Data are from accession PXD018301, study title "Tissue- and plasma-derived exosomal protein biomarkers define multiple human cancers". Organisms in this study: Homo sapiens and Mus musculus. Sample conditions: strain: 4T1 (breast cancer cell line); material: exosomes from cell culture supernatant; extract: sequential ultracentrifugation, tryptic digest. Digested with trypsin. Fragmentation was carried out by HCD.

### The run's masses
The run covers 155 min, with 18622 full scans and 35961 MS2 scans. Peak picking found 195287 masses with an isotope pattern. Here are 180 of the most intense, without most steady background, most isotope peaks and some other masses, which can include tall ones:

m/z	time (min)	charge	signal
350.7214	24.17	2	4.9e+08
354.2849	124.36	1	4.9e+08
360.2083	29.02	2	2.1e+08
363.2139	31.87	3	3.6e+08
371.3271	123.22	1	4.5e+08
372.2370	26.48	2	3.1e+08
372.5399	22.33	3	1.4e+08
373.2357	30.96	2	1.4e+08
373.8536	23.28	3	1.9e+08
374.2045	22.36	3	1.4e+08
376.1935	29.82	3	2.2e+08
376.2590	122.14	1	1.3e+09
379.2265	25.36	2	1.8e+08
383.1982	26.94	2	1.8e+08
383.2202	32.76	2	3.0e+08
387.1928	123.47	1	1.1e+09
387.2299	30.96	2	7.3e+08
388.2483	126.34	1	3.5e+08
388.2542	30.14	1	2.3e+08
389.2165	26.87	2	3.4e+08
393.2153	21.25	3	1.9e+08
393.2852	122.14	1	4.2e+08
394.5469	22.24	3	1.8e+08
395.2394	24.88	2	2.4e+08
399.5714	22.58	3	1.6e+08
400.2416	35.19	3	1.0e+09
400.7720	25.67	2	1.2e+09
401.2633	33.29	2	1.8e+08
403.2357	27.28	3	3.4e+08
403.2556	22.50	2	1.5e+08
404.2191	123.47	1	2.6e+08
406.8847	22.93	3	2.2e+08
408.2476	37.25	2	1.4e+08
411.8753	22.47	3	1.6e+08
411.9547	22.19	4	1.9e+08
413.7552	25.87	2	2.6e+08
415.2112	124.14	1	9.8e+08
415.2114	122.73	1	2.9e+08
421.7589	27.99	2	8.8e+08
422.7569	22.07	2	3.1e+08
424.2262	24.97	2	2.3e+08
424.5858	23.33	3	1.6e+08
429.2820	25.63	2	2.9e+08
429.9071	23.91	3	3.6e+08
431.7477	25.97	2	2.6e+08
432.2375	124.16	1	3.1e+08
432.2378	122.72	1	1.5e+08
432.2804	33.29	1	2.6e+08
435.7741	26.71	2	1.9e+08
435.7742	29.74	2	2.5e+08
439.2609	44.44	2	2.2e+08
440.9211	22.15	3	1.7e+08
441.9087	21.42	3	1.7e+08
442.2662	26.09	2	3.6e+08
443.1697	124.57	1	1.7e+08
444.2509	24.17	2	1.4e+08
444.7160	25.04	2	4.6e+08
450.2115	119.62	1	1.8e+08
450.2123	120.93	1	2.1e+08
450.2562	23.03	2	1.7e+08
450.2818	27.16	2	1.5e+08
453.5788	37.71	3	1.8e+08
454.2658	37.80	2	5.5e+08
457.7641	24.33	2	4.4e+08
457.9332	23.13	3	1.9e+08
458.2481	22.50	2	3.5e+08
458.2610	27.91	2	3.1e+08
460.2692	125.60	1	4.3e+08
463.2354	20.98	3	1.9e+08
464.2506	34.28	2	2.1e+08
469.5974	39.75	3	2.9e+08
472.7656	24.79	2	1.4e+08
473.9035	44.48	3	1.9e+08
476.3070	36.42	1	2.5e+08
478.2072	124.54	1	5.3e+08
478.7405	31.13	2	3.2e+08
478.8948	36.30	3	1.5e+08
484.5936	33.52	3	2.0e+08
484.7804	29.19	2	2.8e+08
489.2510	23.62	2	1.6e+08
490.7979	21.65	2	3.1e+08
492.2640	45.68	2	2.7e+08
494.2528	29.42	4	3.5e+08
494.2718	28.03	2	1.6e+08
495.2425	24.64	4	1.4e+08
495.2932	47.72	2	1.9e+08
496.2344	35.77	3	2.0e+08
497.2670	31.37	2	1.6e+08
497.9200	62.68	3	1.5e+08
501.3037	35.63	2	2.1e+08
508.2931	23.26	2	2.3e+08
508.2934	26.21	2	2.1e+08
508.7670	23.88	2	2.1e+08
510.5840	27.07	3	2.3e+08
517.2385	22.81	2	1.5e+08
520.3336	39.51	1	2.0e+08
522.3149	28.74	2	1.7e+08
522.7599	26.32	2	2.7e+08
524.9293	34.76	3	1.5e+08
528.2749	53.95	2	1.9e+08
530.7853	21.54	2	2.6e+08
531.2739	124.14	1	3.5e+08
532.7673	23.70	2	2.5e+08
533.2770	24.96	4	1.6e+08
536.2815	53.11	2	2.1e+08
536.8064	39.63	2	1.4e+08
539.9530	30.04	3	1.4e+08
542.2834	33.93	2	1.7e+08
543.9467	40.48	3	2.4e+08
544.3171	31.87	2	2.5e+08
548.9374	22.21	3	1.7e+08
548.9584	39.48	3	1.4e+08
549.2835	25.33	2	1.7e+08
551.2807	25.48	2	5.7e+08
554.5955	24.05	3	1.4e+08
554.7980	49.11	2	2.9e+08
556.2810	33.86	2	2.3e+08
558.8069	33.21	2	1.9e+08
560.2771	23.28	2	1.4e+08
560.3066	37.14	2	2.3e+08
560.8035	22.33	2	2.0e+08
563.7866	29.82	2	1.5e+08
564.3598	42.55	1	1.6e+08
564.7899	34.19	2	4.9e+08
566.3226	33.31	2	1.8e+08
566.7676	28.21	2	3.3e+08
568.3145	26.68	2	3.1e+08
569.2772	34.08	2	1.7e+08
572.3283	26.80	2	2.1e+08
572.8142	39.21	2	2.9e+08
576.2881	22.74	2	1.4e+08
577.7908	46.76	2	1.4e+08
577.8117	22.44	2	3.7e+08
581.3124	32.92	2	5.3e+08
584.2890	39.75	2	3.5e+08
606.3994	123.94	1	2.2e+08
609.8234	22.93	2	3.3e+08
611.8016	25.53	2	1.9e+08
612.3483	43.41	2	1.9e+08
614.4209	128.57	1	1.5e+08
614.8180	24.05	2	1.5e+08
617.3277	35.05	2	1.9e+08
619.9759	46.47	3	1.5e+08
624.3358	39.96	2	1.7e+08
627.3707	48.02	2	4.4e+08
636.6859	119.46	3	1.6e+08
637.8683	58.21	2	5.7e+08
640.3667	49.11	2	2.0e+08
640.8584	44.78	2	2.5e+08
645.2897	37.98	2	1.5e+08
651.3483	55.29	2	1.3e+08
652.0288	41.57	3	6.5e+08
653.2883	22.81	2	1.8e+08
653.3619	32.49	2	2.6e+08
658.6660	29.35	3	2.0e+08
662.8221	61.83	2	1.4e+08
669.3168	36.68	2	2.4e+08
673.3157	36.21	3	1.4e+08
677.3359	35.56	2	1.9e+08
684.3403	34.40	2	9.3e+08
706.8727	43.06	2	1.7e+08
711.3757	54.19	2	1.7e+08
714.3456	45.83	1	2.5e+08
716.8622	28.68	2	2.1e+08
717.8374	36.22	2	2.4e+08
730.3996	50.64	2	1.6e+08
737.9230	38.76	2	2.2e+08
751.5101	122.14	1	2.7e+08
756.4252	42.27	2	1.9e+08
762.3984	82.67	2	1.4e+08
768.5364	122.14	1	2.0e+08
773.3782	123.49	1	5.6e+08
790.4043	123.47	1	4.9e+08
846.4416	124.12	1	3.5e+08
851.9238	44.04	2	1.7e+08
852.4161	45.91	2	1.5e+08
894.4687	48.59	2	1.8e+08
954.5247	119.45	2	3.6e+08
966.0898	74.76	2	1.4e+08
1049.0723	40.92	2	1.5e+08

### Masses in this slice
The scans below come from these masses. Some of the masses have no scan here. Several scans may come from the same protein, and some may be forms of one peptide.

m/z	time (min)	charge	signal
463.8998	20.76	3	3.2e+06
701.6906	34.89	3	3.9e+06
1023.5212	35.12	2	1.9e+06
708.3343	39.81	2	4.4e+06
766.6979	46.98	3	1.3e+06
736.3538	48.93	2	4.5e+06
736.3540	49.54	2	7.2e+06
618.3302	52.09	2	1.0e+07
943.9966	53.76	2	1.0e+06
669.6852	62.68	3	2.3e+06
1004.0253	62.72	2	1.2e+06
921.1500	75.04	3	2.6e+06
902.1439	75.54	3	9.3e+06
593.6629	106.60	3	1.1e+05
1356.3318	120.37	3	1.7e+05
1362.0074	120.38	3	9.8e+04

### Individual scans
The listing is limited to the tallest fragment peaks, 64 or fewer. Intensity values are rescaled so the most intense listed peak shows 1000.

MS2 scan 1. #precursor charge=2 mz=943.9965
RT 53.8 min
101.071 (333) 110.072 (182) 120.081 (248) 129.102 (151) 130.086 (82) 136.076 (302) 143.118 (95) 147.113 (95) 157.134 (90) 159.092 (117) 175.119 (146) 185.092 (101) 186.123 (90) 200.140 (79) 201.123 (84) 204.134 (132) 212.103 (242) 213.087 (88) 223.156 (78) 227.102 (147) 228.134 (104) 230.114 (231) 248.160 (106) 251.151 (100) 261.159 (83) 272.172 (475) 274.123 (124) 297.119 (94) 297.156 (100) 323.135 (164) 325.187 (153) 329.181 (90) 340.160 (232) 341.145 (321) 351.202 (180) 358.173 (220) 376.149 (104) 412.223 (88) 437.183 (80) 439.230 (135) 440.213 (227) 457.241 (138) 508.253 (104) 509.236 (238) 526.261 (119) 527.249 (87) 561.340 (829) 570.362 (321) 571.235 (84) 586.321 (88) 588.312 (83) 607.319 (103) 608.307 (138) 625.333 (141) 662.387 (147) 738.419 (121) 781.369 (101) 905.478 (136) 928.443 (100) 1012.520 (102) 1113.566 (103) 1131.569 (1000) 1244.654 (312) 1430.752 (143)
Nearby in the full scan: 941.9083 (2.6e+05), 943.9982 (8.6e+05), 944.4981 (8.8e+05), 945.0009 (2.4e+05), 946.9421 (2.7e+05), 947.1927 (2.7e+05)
Sequences that fit: unidentified

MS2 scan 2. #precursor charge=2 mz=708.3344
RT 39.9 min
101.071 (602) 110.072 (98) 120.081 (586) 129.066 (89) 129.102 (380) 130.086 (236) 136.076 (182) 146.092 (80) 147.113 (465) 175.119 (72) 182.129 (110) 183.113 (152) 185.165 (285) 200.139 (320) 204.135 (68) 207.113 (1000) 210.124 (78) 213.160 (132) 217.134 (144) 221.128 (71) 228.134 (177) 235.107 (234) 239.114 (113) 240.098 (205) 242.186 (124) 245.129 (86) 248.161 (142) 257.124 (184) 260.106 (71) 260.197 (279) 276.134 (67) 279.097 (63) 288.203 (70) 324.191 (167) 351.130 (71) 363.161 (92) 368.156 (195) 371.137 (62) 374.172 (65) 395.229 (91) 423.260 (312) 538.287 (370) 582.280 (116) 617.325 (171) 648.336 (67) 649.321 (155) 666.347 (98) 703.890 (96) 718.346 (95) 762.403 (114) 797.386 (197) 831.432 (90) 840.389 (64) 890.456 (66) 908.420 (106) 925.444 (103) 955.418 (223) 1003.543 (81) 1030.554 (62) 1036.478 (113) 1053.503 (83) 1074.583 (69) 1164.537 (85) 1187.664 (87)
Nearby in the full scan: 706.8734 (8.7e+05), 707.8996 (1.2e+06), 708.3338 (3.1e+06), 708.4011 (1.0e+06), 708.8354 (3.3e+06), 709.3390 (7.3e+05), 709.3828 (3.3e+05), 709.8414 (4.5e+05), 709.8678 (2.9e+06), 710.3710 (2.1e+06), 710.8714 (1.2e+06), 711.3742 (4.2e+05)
Sequences that fit:
1) SFQQQMQN[Deamidated]YLK [0.99]
Protein: CD63 antigen (Cd63, P41731)
Annotated peaks:
101.071 (602)[imm. Q] 110.072 (98)[unassigned] 120.081 (586)[imm. F] 129.066 (89)[unassigned] 129.102 (380)[y1-18] 130.086 (236)[y1-17] 136.076 (182)[imm. Y] 146.092 (80)[unassigned] 147.113 (465)[y1] 175.119 (72)[unassigned] 182.129 (110)[unassigned] 183.113 (152)[unassigned] 185.165 (285)[unassigned] 200.139 (320)[unassigned] 204.135 (68)[unassigned] 207.113 (1000)[a2] 210.124 (78)[unassigned] 213.160 (132)[unassigned] 217.134 (144)[unassigned] 221.128 (71)[unassigned] 228.134 (177)[unassigned] 235.107 (234)[b2] 239.114 (113)[unassigned] 240.098 (205)[unassigned] 242.186 (124)[y2-18] 245.129 (86)[unassigned] 248.161 (142)[unassigned] 257.124 (184)[int QQ] 260.106 (71)[int QM] 260.197 (279)[y2] 276.134 (67)[int FQ] 279.097 (63)[int N[Deamidated]Y] 288.203 (70)[unassigned] 324.191 (167)[unassigned] 351.130 (71)[unassigned] 363.161 (92)[unassigned] 368.156 (195)[unassigned] 371.137 (62)[unassigned] 374.172 (65)[unassigned] 395.229 (91)[unassigned] 423.260 (312)[y3] 538.287 (370)[y4] 582.280 (116)[unassigned] 617.325 (171)[unassigned] 648.336 (67)[unassigned] 649.321 (155)[y5-17] 666.347 (98)[y5] 703.890 (96)[unassigned] 718.346 (95)[unassigned] 762.403 (114)[unassigned] 797.386 (197)[y6] 831.432 (90)[unassigned] 840.389 (64)[unassigned] 890.456 (66)[unassigned] 908.420 (106)[y7-17] 925.444 (103)[y7] 955.418 (223)[unassigned] 1003.543 (81)[unassigned] 1030.554 (62)[unassigned] 1036.478 (113)[y8-17] 1053.503 (83)[y8] 1074.583 (69)[unassigned] 1164.537 (85)[y9-17] 1187.664 (87)[unassigned]

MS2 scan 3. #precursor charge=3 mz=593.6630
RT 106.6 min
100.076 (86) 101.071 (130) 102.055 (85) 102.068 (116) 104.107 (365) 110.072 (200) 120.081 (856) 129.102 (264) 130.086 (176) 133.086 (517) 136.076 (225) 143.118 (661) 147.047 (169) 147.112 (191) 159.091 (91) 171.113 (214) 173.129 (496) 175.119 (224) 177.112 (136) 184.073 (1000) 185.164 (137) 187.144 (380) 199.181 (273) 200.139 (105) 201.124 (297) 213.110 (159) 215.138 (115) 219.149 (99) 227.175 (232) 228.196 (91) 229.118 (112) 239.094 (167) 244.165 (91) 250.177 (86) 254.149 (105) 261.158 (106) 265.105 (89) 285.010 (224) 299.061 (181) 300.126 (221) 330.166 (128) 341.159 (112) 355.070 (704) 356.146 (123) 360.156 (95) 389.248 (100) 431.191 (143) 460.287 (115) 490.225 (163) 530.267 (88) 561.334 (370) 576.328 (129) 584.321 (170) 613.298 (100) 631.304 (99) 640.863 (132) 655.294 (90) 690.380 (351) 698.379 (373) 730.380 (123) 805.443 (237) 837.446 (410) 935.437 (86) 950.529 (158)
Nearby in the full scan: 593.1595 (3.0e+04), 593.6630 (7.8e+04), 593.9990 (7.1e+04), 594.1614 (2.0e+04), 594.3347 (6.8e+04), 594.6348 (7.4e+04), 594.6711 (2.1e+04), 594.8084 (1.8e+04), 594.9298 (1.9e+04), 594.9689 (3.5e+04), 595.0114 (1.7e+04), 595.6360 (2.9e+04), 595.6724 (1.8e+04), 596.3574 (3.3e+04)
Sequences that fit:
1) TVMDLAVVLFETATLR [0.99]
Protein: Endoplasmin (Hsp90b1, P08113)
Annotated peaks:
100.076 (86)[unassigned] 101.071 (130)[unassigned] 102.055 (85)[imm. E] 102.068 (116)[unassigned] 104.107 (365)[unassigned] 110.072 (200)[unassigned] 120.081 (856)[imm. F] 129.102 (264)[unassigned] 130.086 (176)[unassigned] 133.086 (517)[unassigned] 136.076 (225)[unassigned] 143.118 (661)[unassigned] 147.047 (169)[unassigned] 147.112 (191)[unassigned] 159.091 (91)[unassigned] 171.113 (214)[unassigned] 173.129 (496)[a2] 175.119 (224)[y1] 177.112 (136)[unassigned] 184.073 (1000)[unassigned] 185.164 (137)[unassigned] 187.144 (380)[unassigned] 199.181 (273)[unassigned] 200.139 (105)[unassigned] 201.124 (297)[b2] 213.110 (159)[unassigned] 215.138 (115)[unassigned] 219.149 (99)[unassigned] 227.175 (232)[unassigned] 228.196 (91)[unassigned] 229.118 (112)[unassigned] 239.094 (167)[unassigned] 244.165 (91)[unassigned] 250.177 (86)[unassigned] 254.149 (105)[unassigned] 261.158 (106)[unassigned] 265.105 (89)[unassigned] 285.010 (224)[unassigned] 299.061 (181)[unassigned] 300.126 (221)[unassigned] 330.166 (128)[unassigned] 341.159 (112)[unassigned] 355.070 (704)[unassigned] 356.146 (123)[unassigned] 360.156 (95)[int MDL] 389.248 (100)[y3] 431.191 (143)[unassigned] 460.287 (115)[y4] 490.225 (163)[unassigned] 530.267 (88)[unassigned] 561.334 (370)[y5] 576.328 (129)[unassigned] 584.321 (170)[unassigned] 613.298 (100)[b6-18] 631.304 (99)[b6] 640.863 (132)[unassigned] 655.294 (90)[unassigned] 690.380 (351)[y6] 698.379 (373)[unassigned] 730.380 (123)[b7] 805.443 (237)[unassigned] 837.446 (410)[y7] 935.437 (86)[unassigned] 950.529 (158)[y8]

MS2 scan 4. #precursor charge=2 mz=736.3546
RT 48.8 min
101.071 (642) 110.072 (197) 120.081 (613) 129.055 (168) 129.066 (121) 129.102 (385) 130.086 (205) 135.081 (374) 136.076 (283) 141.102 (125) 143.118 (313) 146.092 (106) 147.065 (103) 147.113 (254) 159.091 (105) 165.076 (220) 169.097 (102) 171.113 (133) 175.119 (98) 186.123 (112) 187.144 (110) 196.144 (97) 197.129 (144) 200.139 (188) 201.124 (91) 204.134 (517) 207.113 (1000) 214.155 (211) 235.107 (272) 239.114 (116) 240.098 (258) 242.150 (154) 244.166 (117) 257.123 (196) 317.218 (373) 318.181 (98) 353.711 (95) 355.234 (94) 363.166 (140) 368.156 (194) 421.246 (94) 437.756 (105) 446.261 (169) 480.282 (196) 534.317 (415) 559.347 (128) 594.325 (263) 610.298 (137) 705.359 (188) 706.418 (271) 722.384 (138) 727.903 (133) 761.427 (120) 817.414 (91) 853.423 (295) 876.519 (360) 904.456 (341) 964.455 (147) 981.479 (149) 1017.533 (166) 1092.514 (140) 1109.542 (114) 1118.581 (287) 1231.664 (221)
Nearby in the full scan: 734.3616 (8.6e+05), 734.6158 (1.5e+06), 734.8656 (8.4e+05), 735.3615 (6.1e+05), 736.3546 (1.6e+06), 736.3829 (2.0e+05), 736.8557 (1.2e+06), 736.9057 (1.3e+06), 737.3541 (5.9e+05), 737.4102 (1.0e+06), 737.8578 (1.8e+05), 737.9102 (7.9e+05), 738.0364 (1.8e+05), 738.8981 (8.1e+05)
Sequences that fit: none found

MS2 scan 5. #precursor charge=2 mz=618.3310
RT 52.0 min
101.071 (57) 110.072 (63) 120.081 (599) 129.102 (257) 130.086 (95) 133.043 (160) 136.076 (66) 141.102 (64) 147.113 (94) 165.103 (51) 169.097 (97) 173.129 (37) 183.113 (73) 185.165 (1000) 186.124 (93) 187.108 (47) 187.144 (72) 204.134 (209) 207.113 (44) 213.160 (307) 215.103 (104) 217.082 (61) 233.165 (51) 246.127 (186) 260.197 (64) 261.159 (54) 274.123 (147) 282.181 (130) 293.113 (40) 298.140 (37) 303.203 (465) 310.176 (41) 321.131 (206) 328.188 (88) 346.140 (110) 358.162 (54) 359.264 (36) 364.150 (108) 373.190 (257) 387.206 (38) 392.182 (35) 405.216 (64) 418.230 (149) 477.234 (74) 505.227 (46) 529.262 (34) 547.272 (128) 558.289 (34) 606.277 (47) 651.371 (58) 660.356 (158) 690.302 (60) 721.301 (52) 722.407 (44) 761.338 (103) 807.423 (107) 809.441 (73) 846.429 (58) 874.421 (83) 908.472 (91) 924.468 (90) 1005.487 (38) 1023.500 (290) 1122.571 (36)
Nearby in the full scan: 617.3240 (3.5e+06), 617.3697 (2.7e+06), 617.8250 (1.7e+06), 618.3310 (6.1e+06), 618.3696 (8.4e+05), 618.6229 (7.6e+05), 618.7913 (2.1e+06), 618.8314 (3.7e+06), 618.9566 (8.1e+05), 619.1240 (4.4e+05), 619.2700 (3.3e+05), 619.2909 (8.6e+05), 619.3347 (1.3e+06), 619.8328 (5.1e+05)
Sequences that fit:
1) LVDTFLEDVK[Carbamidomethyl] [0.70]
Protein: Alpha-1-antiproteinase (SERPINA1, P34955, Bos taurus), a common contaminant, if the peptide is right
Annotated peaks:
101.071 (57)[unassigned] 110.072 (63)[unassigned] 120.081 (599)[imm. F] 129.102 (257)[unassigned] 130.086 (95)[unassigned] 133.043 (160)[unassigned] 136.076 (66)[unassigned] 141.102 (64)[unassigned] 147.113 (94)[unassigned] 165.103 (51)[unassigned] 169.097 (97)[unassigned] 173.129 (37)[unassigned] 183.113 (73)[unassigned] 185.165 (1000)[a2] 186.124 (93)[y1-18] 187.108 (47)[y1-17] 187.144 (72)[unassigned] 204.134 (209)[y1] 207.113 (44)[unassigned] 213.160 (307)[b2] 215.103 (104)[int VD] 217.082 (61)[int DT] 233.165 (51)[int FL-28] 246.127 (186)[unassigned] 260.197 (64)[unassigned] 261.159 (54)[int FL] 274.123 (147)[unassigned] 282.181 (130)[unassigned] 293.113 (40)[unassigned] 298.140 (37)[unassigned] 303.203 (465)[y2] 310.176 (41)[b3-18] 321.131 (206)[unassigned] 328.188 (88)[b3] 346.140 (110)[int DTF-18] 358.162 (54)[int LED] 359.264 (36)[unassigned] 364.150 (108)[int DTF] 373.190 (257)[unassigned] 387.206 (38)[unassigned] 392.182 (35)[unassigned] 405.216 (64)[unassigned] 418.230 (149)[y3] 477.234 (74)[int DTFL] 505.227 (46)[int FLED] 529.262 (34)[y4-18] 547.272 (128)[y4] 558.289 (34)[b5-18] 606.277 (47)[unassigned] 651.371 (58)[unassigned] 660.356 (158)[y5] 690.302 (60)[unassigned] 721.301 (52)[unassigned] 722.407 (44)[unassigned] 761.338 (103)[unassigned] 807.423 (107)[y6] 809.441 (73)[unassigned] 846.429 (58)[unassigned] 874.421 (83)[unassigned] 908.472 (91)[y7] 924.468 (90)[unassigned] 1005.487 (38)[y8-18] 1023.500 (290)[y8] 1122.571 (36)[y9]

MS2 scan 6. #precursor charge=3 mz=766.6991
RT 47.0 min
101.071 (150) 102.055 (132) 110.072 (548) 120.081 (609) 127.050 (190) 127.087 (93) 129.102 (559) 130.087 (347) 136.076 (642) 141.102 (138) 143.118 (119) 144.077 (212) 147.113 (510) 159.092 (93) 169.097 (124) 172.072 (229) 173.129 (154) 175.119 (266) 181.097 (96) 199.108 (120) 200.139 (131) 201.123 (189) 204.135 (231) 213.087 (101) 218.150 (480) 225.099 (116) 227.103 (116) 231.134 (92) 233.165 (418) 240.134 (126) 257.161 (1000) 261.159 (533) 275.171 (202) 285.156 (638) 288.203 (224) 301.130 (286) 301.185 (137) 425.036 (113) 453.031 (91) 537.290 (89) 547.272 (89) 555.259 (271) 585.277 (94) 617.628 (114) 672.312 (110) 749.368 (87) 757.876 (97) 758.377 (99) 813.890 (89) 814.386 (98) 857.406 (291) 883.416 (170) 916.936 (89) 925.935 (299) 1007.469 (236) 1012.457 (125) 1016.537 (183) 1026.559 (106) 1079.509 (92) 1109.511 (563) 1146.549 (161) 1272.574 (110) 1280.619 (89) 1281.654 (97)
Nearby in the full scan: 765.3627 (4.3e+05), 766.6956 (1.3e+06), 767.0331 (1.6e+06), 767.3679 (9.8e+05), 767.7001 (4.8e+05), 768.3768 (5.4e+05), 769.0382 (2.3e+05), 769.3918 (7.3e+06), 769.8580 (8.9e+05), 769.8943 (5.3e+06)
Sequences that fit:
1) [Carbamidomethyl]-NLYHSEAFSINFRDAEEAK [0.90]
Protein: Alpha-1-antiproteinase (SERPINA1, P34955, Bos taurus), a common contaminant
Annotated peaks:
101.071 (150)[unassigned] 102.055 (132)[imm. E] 110.072 (548)[imm. H] 120.081 (609)[imm. F] 127.050 (190)[unassigned] 127.087 (93)[unassigned] 129.102 (559)[y1-18] 130.087 (347)[y1-17] 136.076 (642)[imm. Y] 141.102 (138)[unassigned] 143.118 (119)[unassigned] 144.077 (212)[a1] 147.113 (510)[y1] 159.092 (93)[unassigned] 169.097 (124)[unassigned] 172.072 (229)[b1] 173.129 (154)[unassigned] 175.119 (266)[unassigned] 181.097 (96)[unassigned] 199.108 (120)[unassigned] 200.139 (131)[y2-18] 201.123 (189)[y2-17] 204.135 (231)[unassigned] 213.087 (101)[unassigned] 218.150 (480)[y2] 225.099 (116)[int HS] 227.103 (116)[unassigned] 231.134 (92)[unassigned] 233.165 (418)[unassigned] 240.134 (126)[unassigned] 257.161 (1000)[a2] 261.159 (533)[unassigned] 275.171 (202)[unassigned] 285.156 (638)[b2] 288.203 (224)[unassigned] 301.130 (286)[int YH] 301.185 (137)[unassigned] 425.036 (113)[unassigned] 453.031 (91)[unassigned] 537.290 (89)[unassigned] 547.272 (89)[y5] 555.259 (271)[unassigned] 585.277 (94)[b4] 617.628 (114)[y16(3+)] 672.312 (110)[b5] 749.368 (87)[y13(2+)] 757.876 (97)[unassigned] 758.377 (99)[unassigned] 813.890 (89)[y14(2+)] 814.386 (98)[y14(2+) isotope] 857.406 (291)[y15(2+)] 883.416 (170)[unassigned] 916.936 (89)[y16-18(2+)] 925.935 (299)[y16(2+)] 1007.469 (236)[y17(2+)] 1012.457 (125)[unassigned] 1016.537 (183)[unassigned] 1026.559 (106)[unassigned] 1079.509 (92)[y9] 1109.511 (563)[unassigned] 1146.549 (161)[unassigned] 1272.574 (110)[unassigned] 1280.619 (89)[unassigned] 1281.654 (97)[unassigned]

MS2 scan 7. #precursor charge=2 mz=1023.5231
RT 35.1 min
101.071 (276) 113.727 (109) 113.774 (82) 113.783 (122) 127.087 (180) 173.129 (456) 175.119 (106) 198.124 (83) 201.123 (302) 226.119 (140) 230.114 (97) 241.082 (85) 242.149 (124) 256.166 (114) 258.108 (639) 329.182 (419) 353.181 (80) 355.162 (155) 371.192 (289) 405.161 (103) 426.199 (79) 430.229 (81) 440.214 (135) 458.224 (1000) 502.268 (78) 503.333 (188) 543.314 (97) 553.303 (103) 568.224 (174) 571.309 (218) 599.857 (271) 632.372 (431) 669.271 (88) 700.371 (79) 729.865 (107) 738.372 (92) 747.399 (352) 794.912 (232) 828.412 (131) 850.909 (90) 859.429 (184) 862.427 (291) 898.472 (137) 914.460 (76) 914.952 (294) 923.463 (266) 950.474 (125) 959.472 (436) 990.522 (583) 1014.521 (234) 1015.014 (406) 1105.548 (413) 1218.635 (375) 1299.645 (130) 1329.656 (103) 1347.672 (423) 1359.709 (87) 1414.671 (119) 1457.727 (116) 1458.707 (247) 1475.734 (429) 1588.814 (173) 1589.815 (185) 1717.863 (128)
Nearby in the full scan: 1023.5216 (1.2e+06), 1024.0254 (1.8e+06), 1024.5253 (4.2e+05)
Sequences that fit:
1) SIQEIQELDKDDESLRK [0.99]
Protein: Rho GDP-dissociation inhibitor 1 (Arhgdia, Q99PT1)
Annotated peaks:
101.071 (276)[imm. Q] 113.727 (109)[unassigned] 113.774 (82)[unassigned] 113.783 (122)[unassigned] 127.087 (180)[unassigned] 173.129 (456)[a2] 175.119 (106)[unassigned] 198.124 (83)[unassigned] 201.123 (302)[b2] 226.119 (140)[unassigned] 230.114 (97)[int QE-28] 241.082 (85)[unassigned] 242.149 (124)[int IQ] 256.166 (114)[unassigned] 258.108 (639)[int QE] 329.182 (419)[b3] 353.181 (80)[int IQE-18] 355.162 (155)[unassigned] 371.192 (289)[int IQE] 405.161 (103)[unassigned] 426.199 (79)[unassigned] 430.229 (81)[a4] 440.214 (135)[b4-18] 458.224 (1000)[b4] 502.268 (78)[unassigned] 503.333 (188)[y4] 543.314 (97)[a5] 553.303 (103)[b5-18] 568.224 (174)[unassigned] 571.309 (218)[b5] 599.857 (271)[unassigned] 632.372 (431)[y5] 669.271 (88)[unassigned] 700.371 (79)[unassigned] 729.865 (107)[y12-17(2+)] 738.372 (92)[y12(2+)] 747.399 (352)[y6] 794.912 (232)[y13(2+)] 828.412 (131)[b7] 850.909 (90)[unassigned] 859.429 (184)[y14(2+)] 862.427 (291)[y7] 898.472 (137)[unassigned] 914.460 (76)[y15-18(2+)] 914.952 (294)[y15-17(2+)] 923.463 (266)[y15(2+)] 950.474 (125)[b16(2+)] 959.472 (436)[unassigned] 990.522 (583)[y8] 1014.521 (234)[precursor-18(2+)] 1015.014 (406)[precursor-17(2+)] 1105.548 (413)[y9] 1218.635 (375)[y10] 1299.645 (130)[b11] 1329.656 (103)[y11-18] 1347.672 (423)[y11] 1359.709 (87)[unassigned] 1414.671 (119)[b12] 1457.727 (116)[y12-18] 1458.707 (247)[y12-17] 1475.734 (429)[y12] 1588.814 (173)[y13] 1589.815 (185)[y13 isotope] 1717.863 (128)[y14]

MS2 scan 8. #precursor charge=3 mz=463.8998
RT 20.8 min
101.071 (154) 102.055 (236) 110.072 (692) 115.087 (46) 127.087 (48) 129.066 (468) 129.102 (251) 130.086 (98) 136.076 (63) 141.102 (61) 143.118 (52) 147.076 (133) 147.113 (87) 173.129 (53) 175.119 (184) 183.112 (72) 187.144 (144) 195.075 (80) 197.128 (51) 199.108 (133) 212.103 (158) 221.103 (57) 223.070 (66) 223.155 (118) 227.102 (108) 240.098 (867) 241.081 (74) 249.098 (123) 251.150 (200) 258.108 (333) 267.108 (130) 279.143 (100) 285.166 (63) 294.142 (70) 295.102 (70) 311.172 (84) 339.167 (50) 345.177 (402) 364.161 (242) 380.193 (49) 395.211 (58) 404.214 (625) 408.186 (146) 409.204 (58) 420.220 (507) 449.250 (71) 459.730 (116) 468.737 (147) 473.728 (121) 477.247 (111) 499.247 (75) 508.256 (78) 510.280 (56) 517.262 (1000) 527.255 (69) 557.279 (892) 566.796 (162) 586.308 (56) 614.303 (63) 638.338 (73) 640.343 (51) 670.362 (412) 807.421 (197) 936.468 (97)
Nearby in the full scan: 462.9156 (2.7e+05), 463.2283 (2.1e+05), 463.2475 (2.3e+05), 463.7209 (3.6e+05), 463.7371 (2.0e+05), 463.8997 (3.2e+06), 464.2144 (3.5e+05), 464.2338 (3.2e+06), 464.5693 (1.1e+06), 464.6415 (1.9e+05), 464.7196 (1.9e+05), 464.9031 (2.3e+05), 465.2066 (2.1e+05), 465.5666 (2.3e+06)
Sequences that fit:
1) EQVPEHLHGSTR [0.99]
Protein: Ectonucleoside triphosphate diphosphohydrolase 3 (Entpd3, Q8BFW6)
Annotated peaks:
101.071 (154)[imm. Q] 102.055 (236)[a1] 110.072 (692)[imm. H] 115.087 (46)[unassigned] 127.087 (48)[unassigned] 129.066 (468)[unassigned] 129.102 (251)[unassigned] 130.086 (98)[unassigned] 136.076 (63)[unassigned] 141.102 (61)[unassigned] 143.118 (52)[unassigned] 147.076 (133)[unassigned] 147.113 (87)[unassigned] 173.129 (53)[unassigned] 175.119 (184)[y1] 183.112 (72)[unassigned] 187.144 (144)[unassigned] 195.075 (80)[unassigned] 197.128 (51)[int VP] 199.108 (133)[int PE-28] 212.103 (158)[unassigned] 221.103 (57)[unassigned] 223.070 (66)[unassigned] 223.155 (118)[int HL-28] 227.102 (108)[int PE] 240.098 (867)[b2-18] 241.081 (74)[b2-17] 249.098 (123)[int EH-18] 251.150 (200)[int HL] 258.108 (333)[b2] 267.108 (130)[int EH] 279.143 (100)[y5(2+)] 285.166 (63)[unassigned] 294.142 (70)[unassigned] 295.102 (70)[unassigned] 311.172 (84)[unassigned] 339.167 (50)[b3-18] 345.177 (402)[y9(3+)] 364.161 (242)[int PEH] 380.193 (49)[int EHL] 395.211 (58)[y7-18(2+)] 404.214 (625)[y7(2+)] 408.186 (146)[unassigned] 409.204 (58)[unassigned] 420.220 (507)[y4] 449.250 (71)[unassigned] 459.730 (116)[y8-18(2+)] 468.737 (147)[y8(2+)] 473.728 (121)[unassigned] 477.247 (111)[int PEHL] 499.247 (75)[unassigned] 508.256 (78)[y9-18(2+)] 510.280 (56)[unassigned] 517.262 (1000)[y9(2+)] 527.255 (69)[unassigned] 557.279 (892)[y5] 566.796 (162)[y10(2+)] 586.308 (56)[unassigned] 614.303 (63)[int PEHLH] 638.338 (73)[unassigned] 640.343 (51)[unassigned] 670.362 (412)[y6] 807.421 (197)[y7] 936.468 (97)[y8]

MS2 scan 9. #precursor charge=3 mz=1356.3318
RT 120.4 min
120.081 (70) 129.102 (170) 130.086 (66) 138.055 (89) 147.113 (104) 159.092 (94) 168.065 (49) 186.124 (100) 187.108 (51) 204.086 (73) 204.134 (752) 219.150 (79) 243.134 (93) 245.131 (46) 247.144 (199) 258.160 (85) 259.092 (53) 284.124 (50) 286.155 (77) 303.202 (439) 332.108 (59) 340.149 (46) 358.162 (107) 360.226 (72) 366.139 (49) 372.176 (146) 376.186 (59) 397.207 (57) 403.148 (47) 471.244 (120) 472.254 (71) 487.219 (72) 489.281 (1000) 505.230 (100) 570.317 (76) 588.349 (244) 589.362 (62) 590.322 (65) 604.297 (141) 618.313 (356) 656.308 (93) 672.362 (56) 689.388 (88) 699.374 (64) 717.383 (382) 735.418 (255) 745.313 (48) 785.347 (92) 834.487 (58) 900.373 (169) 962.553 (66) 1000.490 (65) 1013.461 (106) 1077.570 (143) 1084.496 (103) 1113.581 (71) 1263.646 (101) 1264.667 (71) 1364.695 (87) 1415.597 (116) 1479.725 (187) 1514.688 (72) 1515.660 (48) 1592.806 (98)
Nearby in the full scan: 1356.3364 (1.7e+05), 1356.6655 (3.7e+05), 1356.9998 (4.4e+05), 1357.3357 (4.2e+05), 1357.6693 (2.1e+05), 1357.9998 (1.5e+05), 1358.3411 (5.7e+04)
Sequences that fit:
1) FVIEEVPGELMQEDLATDDVMLLDTWDQVFVWVGK [0.99]
Protein: Gelsolin (GSN, Q3SX14, Bos taurus), a common contaminant
Annotated peaks:
120.081 (70)[imm. F] 129.102 (170)[y1-18] 130.086 (66)[y1-17] 138.055 (89)[unassigned] 147.113 (104)[y1] 159.092 (94)[imm. W] 168.065 (49)[unassigned] 186.124 (100)[y2-18] 187.108 (51)[y2-17] 204.086 (73)[unassigned] 204.134 (752)[y2] 219.150 (79)[a2] 243.134 (93)[int IE] 245.131 (46)[int LM] 247.144 (199)[b2] 258.160 (85)[int VW-28] 259.092 (53)[int EE] 284.124 (50)[int PGE] 286.155 (77)[int VW] 303.202 (439)[y3] 332.108 (59)[int TDD] 340.149 (46)[int EEV-18] 358.162 (107)[int EEV] 360.226 (72)[b3] 366.139 (49)[unassigned] 372.176 (146)[int IEE] 376.186 (59)[unassigned] 397.207 (57)[int PGEL] 403.148 (47)[int ATDD] 471.244 (120)[int VIEE] 472.254 (71)[y4-17] 487.219 (72)[unassigned] 489.281 (1000)[y4] 505.230 (100)[unassigned] 570.317 (76)[unassigned] 588.349 (244)[y5] 589.362 (62)[unassigned] 590.322 (65)[a5] 604.297 (141)[unassigned] 618.313 (356)[b5] 656.308 (93)[int PGELMQ] 672.362 (56)[unassigned] 689.388 (88)[a6] 699.374 (64)[b6-18] 717.383 (382)[b6] 735.418 (255)[y6] 745.313 (48)[unassigned] 785.347 (92)[unassigned] 834.487 (58)[y7] 900.373 (169)[unassigned] 962.553 (66)[y8] 1000.490 (65)[b9] 1013.461 (106)[unassigned] 1077.570 (143)[y9] 1084.496 (103)[unassigned] 1113.581 (71)[b10] 1263.646 (101)[y10] 1264.667 (71)[unassigned] 1364.695 (87)[y11] 1415.597 (116)[unassigned] 1479.725 (187)[y12] 1514.688 (72)[unassigned] 1515.660 (48)[unassigned] 1592.806 (98)[y13]

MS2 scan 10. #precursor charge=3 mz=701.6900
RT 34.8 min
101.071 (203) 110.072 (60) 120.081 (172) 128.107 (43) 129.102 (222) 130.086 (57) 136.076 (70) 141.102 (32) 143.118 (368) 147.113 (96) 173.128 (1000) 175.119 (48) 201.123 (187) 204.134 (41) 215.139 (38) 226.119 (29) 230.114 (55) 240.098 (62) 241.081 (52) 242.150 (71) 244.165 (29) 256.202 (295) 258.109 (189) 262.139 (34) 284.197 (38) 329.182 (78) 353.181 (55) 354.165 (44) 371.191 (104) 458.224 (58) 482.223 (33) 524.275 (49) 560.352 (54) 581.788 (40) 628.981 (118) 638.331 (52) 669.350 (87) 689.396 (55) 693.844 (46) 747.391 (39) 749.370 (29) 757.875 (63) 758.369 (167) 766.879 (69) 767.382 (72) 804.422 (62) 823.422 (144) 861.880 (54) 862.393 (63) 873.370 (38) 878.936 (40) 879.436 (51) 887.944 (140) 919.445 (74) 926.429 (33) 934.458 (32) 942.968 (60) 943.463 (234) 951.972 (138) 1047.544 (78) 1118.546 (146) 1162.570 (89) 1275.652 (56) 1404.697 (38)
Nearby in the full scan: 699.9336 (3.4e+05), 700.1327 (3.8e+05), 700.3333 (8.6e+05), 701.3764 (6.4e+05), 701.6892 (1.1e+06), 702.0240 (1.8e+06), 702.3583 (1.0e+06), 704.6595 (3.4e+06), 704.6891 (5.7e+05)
Sequences that fit:
1) SIQEIQELDKDDE[Carbamidomethyl]SLRK [0.25]
2) SIQEIQELDKDDESLRK[Carbamidomethyl] [0.05]
Protein: Rho GDP-dissociation inhibitor 1 (Arhgdia, Q99PT1), if the peptide is right
Annotated peaks, taking the likeliest candidate:
101.071 (203)[imm. Q] 110.072 (60)[unassigned] 120.081 (172)[unassigned] 128.107 (43)[unassigned] 129.102 (222)[y1-18] 130.086 (57)[y1-17] 136.076 (70)[unassigned] 141.102 (32)[unassigned] 143.118 (368)[unassigned] 147.113 (96)[y1] 173.128 (1000)[a2] 175.119 (48)[unassigned] 201.123 (187)[b2] 204.134 (41)[unassigned] 215.139 (38)[unassigned] 226.119 (29)[unassigned] 230.114 (55)[int QE-28] 240.098 (62)[int QE-18] 241.081 (52)[unassigned] 242.150 (71)[int IQ] 244.165 (29)[unassigned] 256.202 (295)[unassigned] 258.109 (189)[int QE] 262.139 (34)[unassigned] 284.197 (38)[unassigned] 329.182 (78)[b3] 353.181 (55)[int IQE-18] 354.165 (44)[unassigned] 371.191 (104)[int IQE] 458.224 (58)[b4] 482.223 (33)[unassigned] 524.275 (49)[y8(2+)] 560.352 (54)[unassigned] 581.788 (40)[y9(2+)] 628.981 (118)[unassigned] 638.331 (52)[y10(2+)] 669.350 (87)[unassigned] 689.396 (55)[y5] 693.844 (46)[y11-18(2+)] 747.391 (39)[unassigned] 749.370 (29)[unassigned] 757.875 (63)[y12-18(2+)] 758.369 (167)[y12-17(2+)] 766.879 (69)[y12(2+)] 767.382 (72)[y12(2+) isotope] 804.422 (62)[y6] 823.422 (144)[y13(2+)] 861.880 (54)[unassigned] 862.393 (63)[unassigned] 873.370 (38)[unassigned] 878.936 (40)[y14-18(2+)] 879.436 (51)[y14-17(2+)] 887.944 (140)[y14(2+)] 919.445 (74)[y7] 926.429 (33)[unassigned] 934.458 (32)[unassigned] 942.968 (60)[y15-18(2+)] 943.463 (234)[y15-17(2+)] 951.972 (138)[y15(2+)] 1047.544 (78)[y8] 1118.546 (146)[unassigned] 1162.570 (89)[y9] 1275.652 (56)[y10] 1404.697 (38)[y11]

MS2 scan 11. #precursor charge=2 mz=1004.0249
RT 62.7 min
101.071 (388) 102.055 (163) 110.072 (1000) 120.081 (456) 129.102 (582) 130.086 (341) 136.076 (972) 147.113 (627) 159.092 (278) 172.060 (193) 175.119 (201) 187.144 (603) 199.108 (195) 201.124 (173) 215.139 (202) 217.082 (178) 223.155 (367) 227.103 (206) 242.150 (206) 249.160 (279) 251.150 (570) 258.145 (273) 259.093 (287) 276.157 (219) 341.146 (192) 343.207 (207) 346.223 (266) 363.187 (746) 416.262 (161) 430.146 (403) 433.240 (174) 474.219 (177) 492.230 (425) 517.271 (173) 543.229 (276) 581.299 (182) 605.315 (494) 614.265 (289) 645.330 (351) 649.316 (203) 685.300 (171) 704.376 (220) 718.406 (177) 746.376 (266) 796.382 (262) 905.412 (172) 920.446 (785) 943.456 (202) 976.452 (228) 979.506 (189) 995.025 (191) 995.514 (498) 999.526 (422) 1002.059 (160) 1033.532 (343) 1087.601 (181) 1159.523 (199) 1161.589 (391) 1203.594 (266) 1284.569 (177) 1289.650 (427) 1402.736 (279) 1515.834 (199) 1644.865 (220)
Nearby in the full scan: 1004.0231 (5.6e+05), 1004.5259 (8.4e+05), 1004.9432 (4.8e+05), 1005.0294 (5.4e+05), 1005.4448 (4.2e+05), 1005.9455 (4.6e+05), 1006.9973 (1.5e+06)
Sequences that fit:
1) RLEAAYTDLQQILESEK [0.99]
Protein: Tubulin-specific chaperone A (Tbca, P48428)
Annotated peaks:
101.071 (388)[imm. Q] 102.055 (163)[imm. E] 110.072 (1000)[unassigned] 120.081 (456)[unassigned] 129.102 (582)[y1-18] 130.086 (341)[y1-17] 136.076 (972)[imm. Y] 147.113 (627)[y1] 159.092 (278)[unassigned] 172.060 (193)[unassigned] 175.119 (201)[unassigned] 187.144 (603)[unassigned] 199.108 (195)[unassigned] 201.124 (173)[unassigned] 215.139 (202)[unassigned] 217.082 (178)[int TD] 223.155 (367)[unassigned] 227.103 (206)[unassigned] 242.150 (206)[int LQ] 249.160 (279)[unassigned] 251.150 (570)[unassigned] 258.145 (273)[y2-18] 259.093 (287)[unassigned] 276.157 (219)[y2] 341.146 (192)[unassigned] 343.207 (207)[unassigned] 346.223 (266)[unassigned] 363.187 (746)[y3] 416.262 (161)[unassigned] 430.146 (403)[unassigned] 433.240 (174)[unassigned] 474.219 (177)[y4-18] 492.230 (425)[y4] 517.271 (173)[b9(2+)] 543.229 (276)[unassigned] 581.299 (182)[b10(2+)] 605.315 (494)[y5] 614.265 (289)[unassigned] 645.330 (351)[b11(2+)] 649.316 (203)[unassigned] 685.300 (171)[unassigned] 704.376 (220)[b6] 718.406 (177)[y6] 746.376 (266)[unassigned] 796.382 (262)[unassigned] 905.412 (172)[unassigned] 920.446 (785)[b8] 943.456 (202)[unassigned] 976.452 (228)[unassigned] 979.506 (189)[unassigned] 995.025 (191)[precursor-18(2+)] 995.514 (498)[precursor-17(2+)] 999.526 (422)[unassigned] 1002.059 (160)[unassigned] 1033.532 (343)[b9] 1087.601 (181)[y9] 1159.523 (199)[unassigned] 1161.589 (391)[b10] 1203.594 (266)[unassigned] 1284.569 (177)[unassigned] 1289.650 (427)[b11] 1402.736 (279)[b12] 1515.834 (199)[b13] 1644.865 (220)[b14]

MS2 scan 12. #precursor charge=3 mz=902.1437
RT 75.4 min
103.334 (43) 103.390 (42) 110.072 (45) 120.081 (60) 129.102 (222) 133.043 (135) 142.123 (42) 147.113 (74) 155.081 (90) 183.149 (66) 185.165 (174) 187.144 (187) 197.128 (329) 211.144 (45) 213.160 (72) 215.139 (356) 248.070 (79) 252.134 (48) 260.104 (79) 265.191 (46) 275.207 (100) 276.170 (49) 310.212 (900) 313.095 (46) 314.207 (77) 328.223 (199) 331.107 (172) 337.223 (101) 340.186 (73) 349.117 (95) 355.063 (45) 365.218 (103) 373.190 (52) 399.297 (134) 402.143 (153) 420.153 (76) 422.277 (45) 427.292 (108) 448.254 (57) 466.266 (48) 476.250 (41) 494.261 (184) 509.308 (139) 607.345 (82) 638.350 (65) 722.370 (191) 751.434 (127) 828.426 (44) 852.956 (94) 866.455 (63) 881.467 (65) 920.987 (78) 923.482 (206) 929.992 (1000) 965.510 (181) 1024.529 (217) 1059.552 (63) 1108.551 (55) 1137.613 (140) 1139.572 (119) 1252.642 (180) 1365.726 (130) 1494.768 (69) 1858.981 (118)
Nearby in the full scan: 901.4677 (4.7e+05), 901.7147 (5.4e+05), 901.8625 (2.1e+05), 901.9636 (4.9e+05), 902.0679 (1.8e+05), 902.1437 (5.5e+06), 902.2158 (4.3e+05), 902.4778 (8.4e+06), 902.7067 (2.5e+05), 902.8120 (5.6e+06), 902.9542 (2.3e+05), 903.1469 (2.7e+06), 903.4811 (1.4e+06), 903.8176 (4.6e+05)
Sequences that fit:
1) LTLVC[Carbamidomethyl]STAPGPLELDLTGDLESFKK [0.99]
Protein: Rho GDP-dissociation inhibitor 1 (Arhgdia, Q99PT1)
Annotated peaks:
103.334 (43)[unassigned] 103.390 (42)[unassigned] 110.072 (45)[unassigned] 120.081 (60)[imm. F] 129.102 (222)[y1-18] 133.043 (135)[imm. C(cam)] 142.123 (42)[unassigned] 147.113 (74)[y1] 155.081 (90)[int PG] 183.149 (66)[int PL-28] 185.165 (174)[int LV-28] 187.144 (187)[a2] 197.128 (329)[b2-18] 211.144 (45)[int PL] 213.160 (72)[int LV] 215.139 (356)[b2] 248.070 (79)[int C[Carbamidomethyl]S] 252.134 (48)[int PGP] 260.104 (79)[int VC[Carbamidomethyl]] 265.191 (46)[unassigned] 275.207 (100)[y2] 276.170 (49)[int FK] 310.212 (900)[b3-18] 313.095 (46)[unassigned] 314.207 (77)[int TLV] 328.223 (199)[b3] 331.107 (172)[int C[Carbamidomethyl]ST-18] 337.223 (101)[unassigned] 340.186 (73)[int PLE] 349.117 (95)[int C[Carbamidomethyl]ST] 355.063 (45)[unassigned] 365.218 (103)[int PGPL] 373.190 (52)[int LVC[Carbamidomethyl]] 399.297 (134)[a4] 402.143 (153)[unassigned] 420.153 (76)[int C[Carbamidomethyl]STA] 422.277 (45)[y3] 427.292 (108)[b4] 448.254 (57)[unassigned] 466.266 (48)[unassigned] 476.250 (41)[unassigned] 494.261 (184)[int PGPLE] 509.308 (139)[y4] 607.345 (82)[int PGPLEL] 638.350 (65)[y5] 722.370 (191)[unassigned] 751.434 (127)[y6] 828.426 (44)[b8-18] 852.956 (94)[y15(2+)] 866.455 (63)[y7] 881.467 (65)[y16(2+)] 920.987 (78)[y17-18(2+)] 923.482 (206)[y8] 929.992 (1000)[y17(2+)] 965.510 (181)[y18(2+)] 1024.529 (217)[y9] 1059.552 (63)[y20(2+)] 1108.551 (55)[unassigned] 1137.613 (140)[y10] 1139.572 (119)[y21(2+)] 1252.642 (180)[y11] 1365.726 (130)[y12] 1494.768 (69)[y13] 1858.981 (118)[y17]

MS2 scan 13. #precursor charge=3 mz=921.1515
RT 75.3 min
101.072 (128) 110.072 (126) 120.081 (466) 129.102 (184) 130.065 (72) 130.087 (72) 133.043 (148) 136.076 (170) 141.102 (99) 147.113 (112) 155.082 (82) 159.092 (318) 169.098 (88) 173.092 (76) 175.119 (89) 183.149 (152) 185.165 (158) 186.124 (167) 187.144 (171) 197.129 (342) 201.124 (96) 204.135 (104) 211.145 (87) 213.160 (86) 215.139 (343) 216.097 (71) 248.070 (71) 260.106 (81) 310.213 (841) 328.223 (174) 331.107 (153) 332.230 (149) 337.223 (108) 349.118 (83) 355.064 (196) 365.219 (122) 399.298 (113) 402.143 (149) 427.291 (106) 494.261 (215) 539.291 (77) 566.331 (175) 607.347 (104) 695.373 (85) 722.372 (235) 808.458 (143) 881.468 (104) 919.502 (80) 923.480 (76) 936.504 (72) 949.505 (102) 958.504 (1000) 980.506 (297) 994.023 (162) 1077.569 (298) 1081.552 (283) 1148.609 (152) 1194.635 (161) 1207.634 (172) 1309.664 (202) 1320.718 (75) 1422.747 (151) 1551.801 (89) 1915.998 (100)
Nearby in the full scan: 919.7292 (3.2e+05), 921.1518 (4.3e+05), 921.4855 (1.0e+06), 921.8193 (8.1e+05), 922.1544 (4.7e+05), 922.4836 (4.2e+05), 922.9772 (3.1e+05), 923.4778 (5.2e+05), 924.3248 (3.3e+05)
Relative to scan 12, this peptide measures about 57.02 Da heavier. The peaks in common include scan 12's b2, b3, b4 and y1. Shifted by that mass: that scan's y2 to 332.23, y4 to 566.33, y5 to 695.37, y6 to 808.46, y7 to 923.48.
Sequences that fit:
1) LTLVC[Carbamidomethyl]STAPGPLELDLTGDLESFK[Carbamidomethyl]K [0.75]
Protein: Rho GDP-dissociation inhibitor 1 (Arhgdia, Q99PT1), if the peptide is right
Annotated peaks:
101.072 (128)[unassigned] 110.072 (126)[unassigned] 120.081 (466)[imm. F] 129.102 (184)[y1-18] 130.065 (72)[unassigned] 130.087 (72)[y1-17] 133.043 (148)[imm. C(cam)] 136.076 (170)[unassigned] 141.102 (99)[int AP-28] 147.113 (112)[y1] 155.082 (82)[int PG] 159.092 (318)[unassigned] 169.098 (88)[int AP] 173.092 (76)[int TA] 175.119 (89)[unassigned] 183.149 (152)[int PL-28] 185.165 (158)[int LV-28] 186.124 (167)[unassigned] 187.144 (171)[a2] 197.129 (342)[b2-18] 201.124 (96)[unassigned] 204.135 (104)[unassigned] 211.145 (87)[int PL] 213.160 (86)[int LV] 215.139 (343)[b2] 216.097 (71)[unassigned] 248.070 (71)[int C[Carbamidomethyl]S] 260.106 (81)[int VC[Carbamidomethyl]] 310.213 (841)[b3-18] 328.223 (174)[b3] 331.107 (153)[int C[Carbamidomethyl]ST-18] 332.230 (149)[y2] 337.223 (108)[unassigned] 349.118 (83)[int C[Carbamidomethyl]ST] 355.064 (196)[unassigned] 365.219 (122)[int PGPL] 399.298 (113)[a4] 402.143 (149)[unassigned] 427.291 (106)[b4] 494.261 (215)[int PGPLE] 539.291 (77)[unassigned] 566.331 (175)[y4] 607.347 (104)[int PGPLEL] 695.373 (85)[y5] 722.372 (235)[unassigned] 808.458 (143)[y6] 881.468 (104)[y15(2+)] 919.502 (80)[unassigned] 923.480 (76)[y7] 936.504 (72)[unassigned] 949.505 (102)[y17-18(2+)] 958.504 (1000)[y17(2+)] 980.506 (297)[y8] 994.023 (162)[y18(2+)] 1077.569 (298)[unassigned] 1081.552 (283)[y9] 1148.609 (152)[unassigned] 1194.635 (161)[y10] 1207.634 (172)[unassigned] 1309.664 (202)[y11] 1320.718 (75)[unassigned] 1422.747 (151)[y12] 1551.801 (89)[y13] 1915.998 (100)[y17]

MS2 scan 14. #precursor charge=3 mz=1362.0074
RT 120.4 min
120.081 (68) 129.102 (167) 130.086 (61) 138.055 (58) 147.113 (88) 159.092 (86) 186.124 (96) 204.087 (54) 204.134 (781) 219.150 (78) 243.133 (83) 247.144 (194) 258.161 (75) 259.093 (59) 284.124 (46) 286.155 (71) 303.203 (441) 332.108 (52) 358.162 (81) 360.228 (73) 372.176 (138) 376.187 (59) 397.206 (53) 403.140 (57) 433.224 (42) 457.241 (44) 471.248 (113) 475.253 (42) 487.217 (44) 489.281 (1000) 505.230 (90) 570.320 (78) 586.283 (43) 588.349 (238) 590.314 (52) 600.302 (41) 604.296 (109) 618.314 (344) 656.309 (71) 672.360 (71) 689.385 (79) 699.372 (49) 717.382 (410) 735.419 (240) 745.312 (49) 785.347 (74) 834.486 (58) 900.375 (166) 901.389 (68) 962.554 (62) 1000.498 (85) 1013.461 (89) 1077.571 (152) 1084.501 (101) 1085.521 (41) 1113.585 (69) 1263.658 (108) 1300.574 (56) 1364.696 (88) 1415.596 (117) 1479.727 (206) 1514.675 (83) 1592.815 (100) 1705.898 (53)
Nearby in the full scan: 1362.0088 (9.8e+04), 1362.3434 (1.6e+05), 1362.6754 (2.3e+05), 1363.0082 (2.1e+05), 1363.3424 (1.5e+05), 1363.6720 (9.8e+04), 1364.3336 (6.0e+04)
Sequences that fit:
1) FVIEEVPGELM[Oxidation]QEDLATDDVMLLDTWDQVFVWVGK picked at isotope +1 [0.45]
2) FVIEEVPGELMQEDLATDDVM[Oxidation]LLDTWDQVFVWVGK picked at isotope +1 [0.40]
Protein: Gelsolin (GSN, Q3SX14, Bos taurus), a common contaminant
Annotated peaks, taking the likeliest candidate:
120.081 (68)[imm. F] 129.102 (167)[y1-18] 130.086 (61)[y1-17] 138.055 (58)[unassigned] 147.113 (88)[y1] 159.092 (86)[imm. W] 186.124 (96)[y2-18] 204.087 (54)[unassigned] 204.134 (781)[y2] 219.150 (78)[a2] 243.133 (83)[int IE] 247.144 (194)[b2] 258.161 (75)[int VW-28] 259.093 (59)[int EE] 284.124 (46)[int PGE] 286.155 (71)[int VW] 303.203 (441)[y3] 332.108 (52)[int TDD] 358.162 (81)[int EEV] 360.228 (73)[b3] 372.176 (138)[int IEE] 376.187 (59)[unassigned] 397.206 (53)[int PGEL] 403.140 (57)[unassigned] 433.224 (42)[int FVW] 457.241 (44)[unassigned] 471.248 (113)[int VIEE] 475.253 (42)[unassigned] 487.217 (44)[unassigned] 489.281 (1000)[y4] 505.230 (90)[unassigned] 570.320 (78)[unassigned] 586.283 (43)[unassigned] 588.349 (238)[y5] 590.314 (52)[a5] 600.302 (41)[b5-18] 604.296 (109)[unassigned] 618.314 (344)[b5] 656.309 (71)[unassigned] 672.360 (71)[unassigned] 689.385 (79)[a6] 699.372 (49)[b6-18] 717.382 (410)[b6] 735.419 (240)[y6] 745.312 (49)[unassigned] 785.347 (74)[unassigned] 834.486 (58)[y7] 900.375 (166)[unassigned] 901.389 (68)[unassigned] 962.554 (62)[y8] 1000.498 (85)[b9] 1013.461 (89)[unassigned] 1077.571 (152)[y9] 1084.501 (101)[unassigned] 1085.521 (41)[unassigned] 1113.585 (69)[b10] 1263.658 (108)[y10] 1300.574 (56)[unassigned] 1364.696 (88)[y11] 1415.596 (117)[unassigned] 1479.727 (206)[y12] 1514.675 (83)[unassigned] 1592.815 (100)[y13] 1705.898 (53)[y14]

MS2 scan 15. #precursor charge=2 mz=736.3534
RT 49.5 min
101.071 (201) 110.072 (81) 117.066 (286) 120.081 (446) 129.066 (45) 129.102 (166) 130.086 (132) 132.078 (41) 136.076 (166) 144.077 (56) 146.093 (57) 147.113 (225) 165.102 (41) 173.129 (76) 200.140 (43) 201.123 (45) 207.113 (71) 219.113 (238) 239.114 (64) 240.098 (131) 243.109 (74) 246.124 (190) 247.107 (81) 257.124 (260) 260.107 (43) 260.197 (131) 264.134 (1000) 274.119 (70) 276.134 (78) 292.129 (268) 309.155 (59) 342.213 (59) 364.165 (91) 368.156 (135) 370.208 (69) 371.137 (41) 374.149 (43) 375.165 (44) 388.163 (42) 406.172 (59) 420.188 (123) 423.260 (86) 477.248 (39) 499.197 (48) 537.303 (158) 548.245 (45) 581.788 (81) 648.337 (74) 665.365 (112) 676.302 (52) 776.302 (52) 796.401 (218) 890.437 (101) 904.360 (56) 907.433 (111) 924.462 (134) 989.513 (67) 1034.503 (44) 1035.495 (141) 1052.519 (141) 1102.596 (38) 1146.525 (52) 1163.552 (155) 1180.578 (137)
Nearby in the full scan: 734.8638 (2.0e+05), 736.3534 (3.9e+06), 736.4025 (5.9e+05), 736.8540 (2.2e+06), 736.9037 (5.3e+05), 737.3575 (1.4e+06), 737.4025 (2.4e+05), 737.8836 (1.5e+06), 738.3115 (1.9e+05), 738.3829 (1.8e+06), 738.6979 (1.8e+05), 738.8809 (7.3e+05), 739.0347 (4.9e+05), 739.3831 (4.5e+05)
Relative to scan 2, the neutral mass is about 56.04 Da heavier. The peaks in common include that scan's y1, y2 and y3.
Sequences that fit:
1) [Carbamidomethyl]-SFQQQMQNYLK [0.70]
Protein: CD63 antigen (Cd63, P41731), if the peptide is right
Annotated peaks:
101.071 (201)[imm. Q] 110.072 (81)[unassigned] 117.066 (286)[a1] 120.081 (446)[imm. F] 129.066 (45)[unassigned] 129.102 (166)[y1-18] 130.086 (132)[y1-17] 132.078 (41)[unassigned] 136.076 (166)[imm. Y] 144.077 (56)[unassigned] 146.093 (57)[unassigned] 147.113 (225)[y1] 165.102 (41)[unassigned] 173.129 (76)[unassigned] 200.140 (43)[unassigned] 201.123 (45)[unassigned] 207.113 (71)[unassigned] 219.113 (238)[unassigned] 239.114 (64)[unassigned] 240.098 (131)[unassigned] 243.109 (74)[int QN] 246.124 (190)[unassigned] 247.107 (81)[unassigned] 257.124 (260)[int QQ] 260.107 (43)[int QM] 260.197 (131)[y2] 264.134 (1000)[a2] 274.119 (70)[b2-18] 276.134 (78)[int FQ] 292.129 (268)[b2] 309.155 (59)[unassigned] 342.213 (59)[unassigned] 364.165 (91)[unassigned] 368.156 (135)[unassigned] 370.208 (69)[unassigned] 371.137 (41)[unassigned] 374.149 (43)[int MQN] 375.165 (44)[unassigned] 388.163 (42)[int QQM] 406.172 (59)[int QNY] 420.188 (123)[b3] 423.260 (86)[y3] 477.248 (39)[unassigned] 499.197 (48)[unassigned] 537.303 (158)[y4] 548.245 (45)[b4] 581.788 (81)[unassigned] 648.337 (74)[y5-17] 665.365 (112)[y5] 676.302 (52)[b5] 776.302 (52)[unassigned] 796.401 (218)[y6] 890.437 (101)[unassigned] 904.360 (56)[unassigned] 907.433 (111)[y7-17] 924.462 (134)[y7] 989.513 (67)[unassigned] 1034.503 (44)[unassigned] 1035.495 (141)[y8-17] 1052.519 (141)[y8] 1102.596 (38)[unassigned] 1146.525 (52)[unassigned] 1163.552 (155)[y9-17] 1180.578 (137)[y9]

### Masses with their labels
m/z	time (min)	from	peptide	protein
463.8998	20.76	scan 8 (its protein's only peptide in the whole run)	EQVPEHLHGSTR	Entpd3 (rests on one peptide)
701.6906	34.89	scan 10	SIQEIQELDKDDE[Carbamidomethyl]SLRK (only a guess)	Arhgdia, if the peptide is right
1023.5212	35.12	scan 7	SIQEIQELDKDDESLRK	Arhgdia
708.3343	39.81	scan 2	SFQQQMQN[Deamidated]YLK	Cd63
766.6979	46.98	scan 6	[Carbamidomethyl]-NLYHSEAFSINFRDAEEAK	SERPINA1 of Bos taurus, a contaminant
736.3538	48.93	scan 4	no label	-
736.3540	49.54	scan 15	[Carbamidomethyl]-SFQQQMQNYLK (uncertain)	Cd63, if the peptide is right
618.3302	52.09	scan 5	LVDTFLEDVK[Carbamidomethyl] (uncertain)	SERPINA1 of Bos taurus, a contaminant, if the peptide is right
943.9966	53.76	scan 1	no label	-
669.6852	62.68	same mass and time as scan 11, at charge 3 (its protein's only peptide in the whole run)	RLEAAYTDLQQILESEK	Tbca (rests on one peptide)
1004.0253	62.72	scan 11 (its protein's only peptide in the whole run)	RLEAAYTDLQQILESEK	Tbca (rests on one peptide)
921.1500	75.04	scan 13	LTLVC[Carbamidomethyl]STAPGPLELDLTGDLESFK[Carbamidomethyl]K (uncertain)	Arhgdia, if the peptide is right
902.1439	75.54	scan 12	LTLVC[Carbamidomethyl]STAPGPLELDLTGDLESFKK	Arhgdia
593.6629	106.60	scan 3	TVMDLAVVLFETATLR	Hsp90b1
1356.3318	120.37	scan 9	FVIEEVPGELMQEDLATDDVMLLDTWDQVFVWVGK	GSN of Bos taurus, a contaminant
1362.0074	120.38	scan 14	FVIEEVPGELM[Oxidation]QEDLATDDVMLLDTWDQVFVWVGK picked at isotope +1 (site uncertain)	GSN of Bos taurus, a contaminant

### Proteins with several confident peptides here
- Scans 7 and 12: 2 peptides of Rho GDP-dissociation inhibitor 1 (Arhgdia, Q99PT1). These scans cover residues 34-50 and 75-99 of its 204 residues. Scans 10 and 13 may belong here too.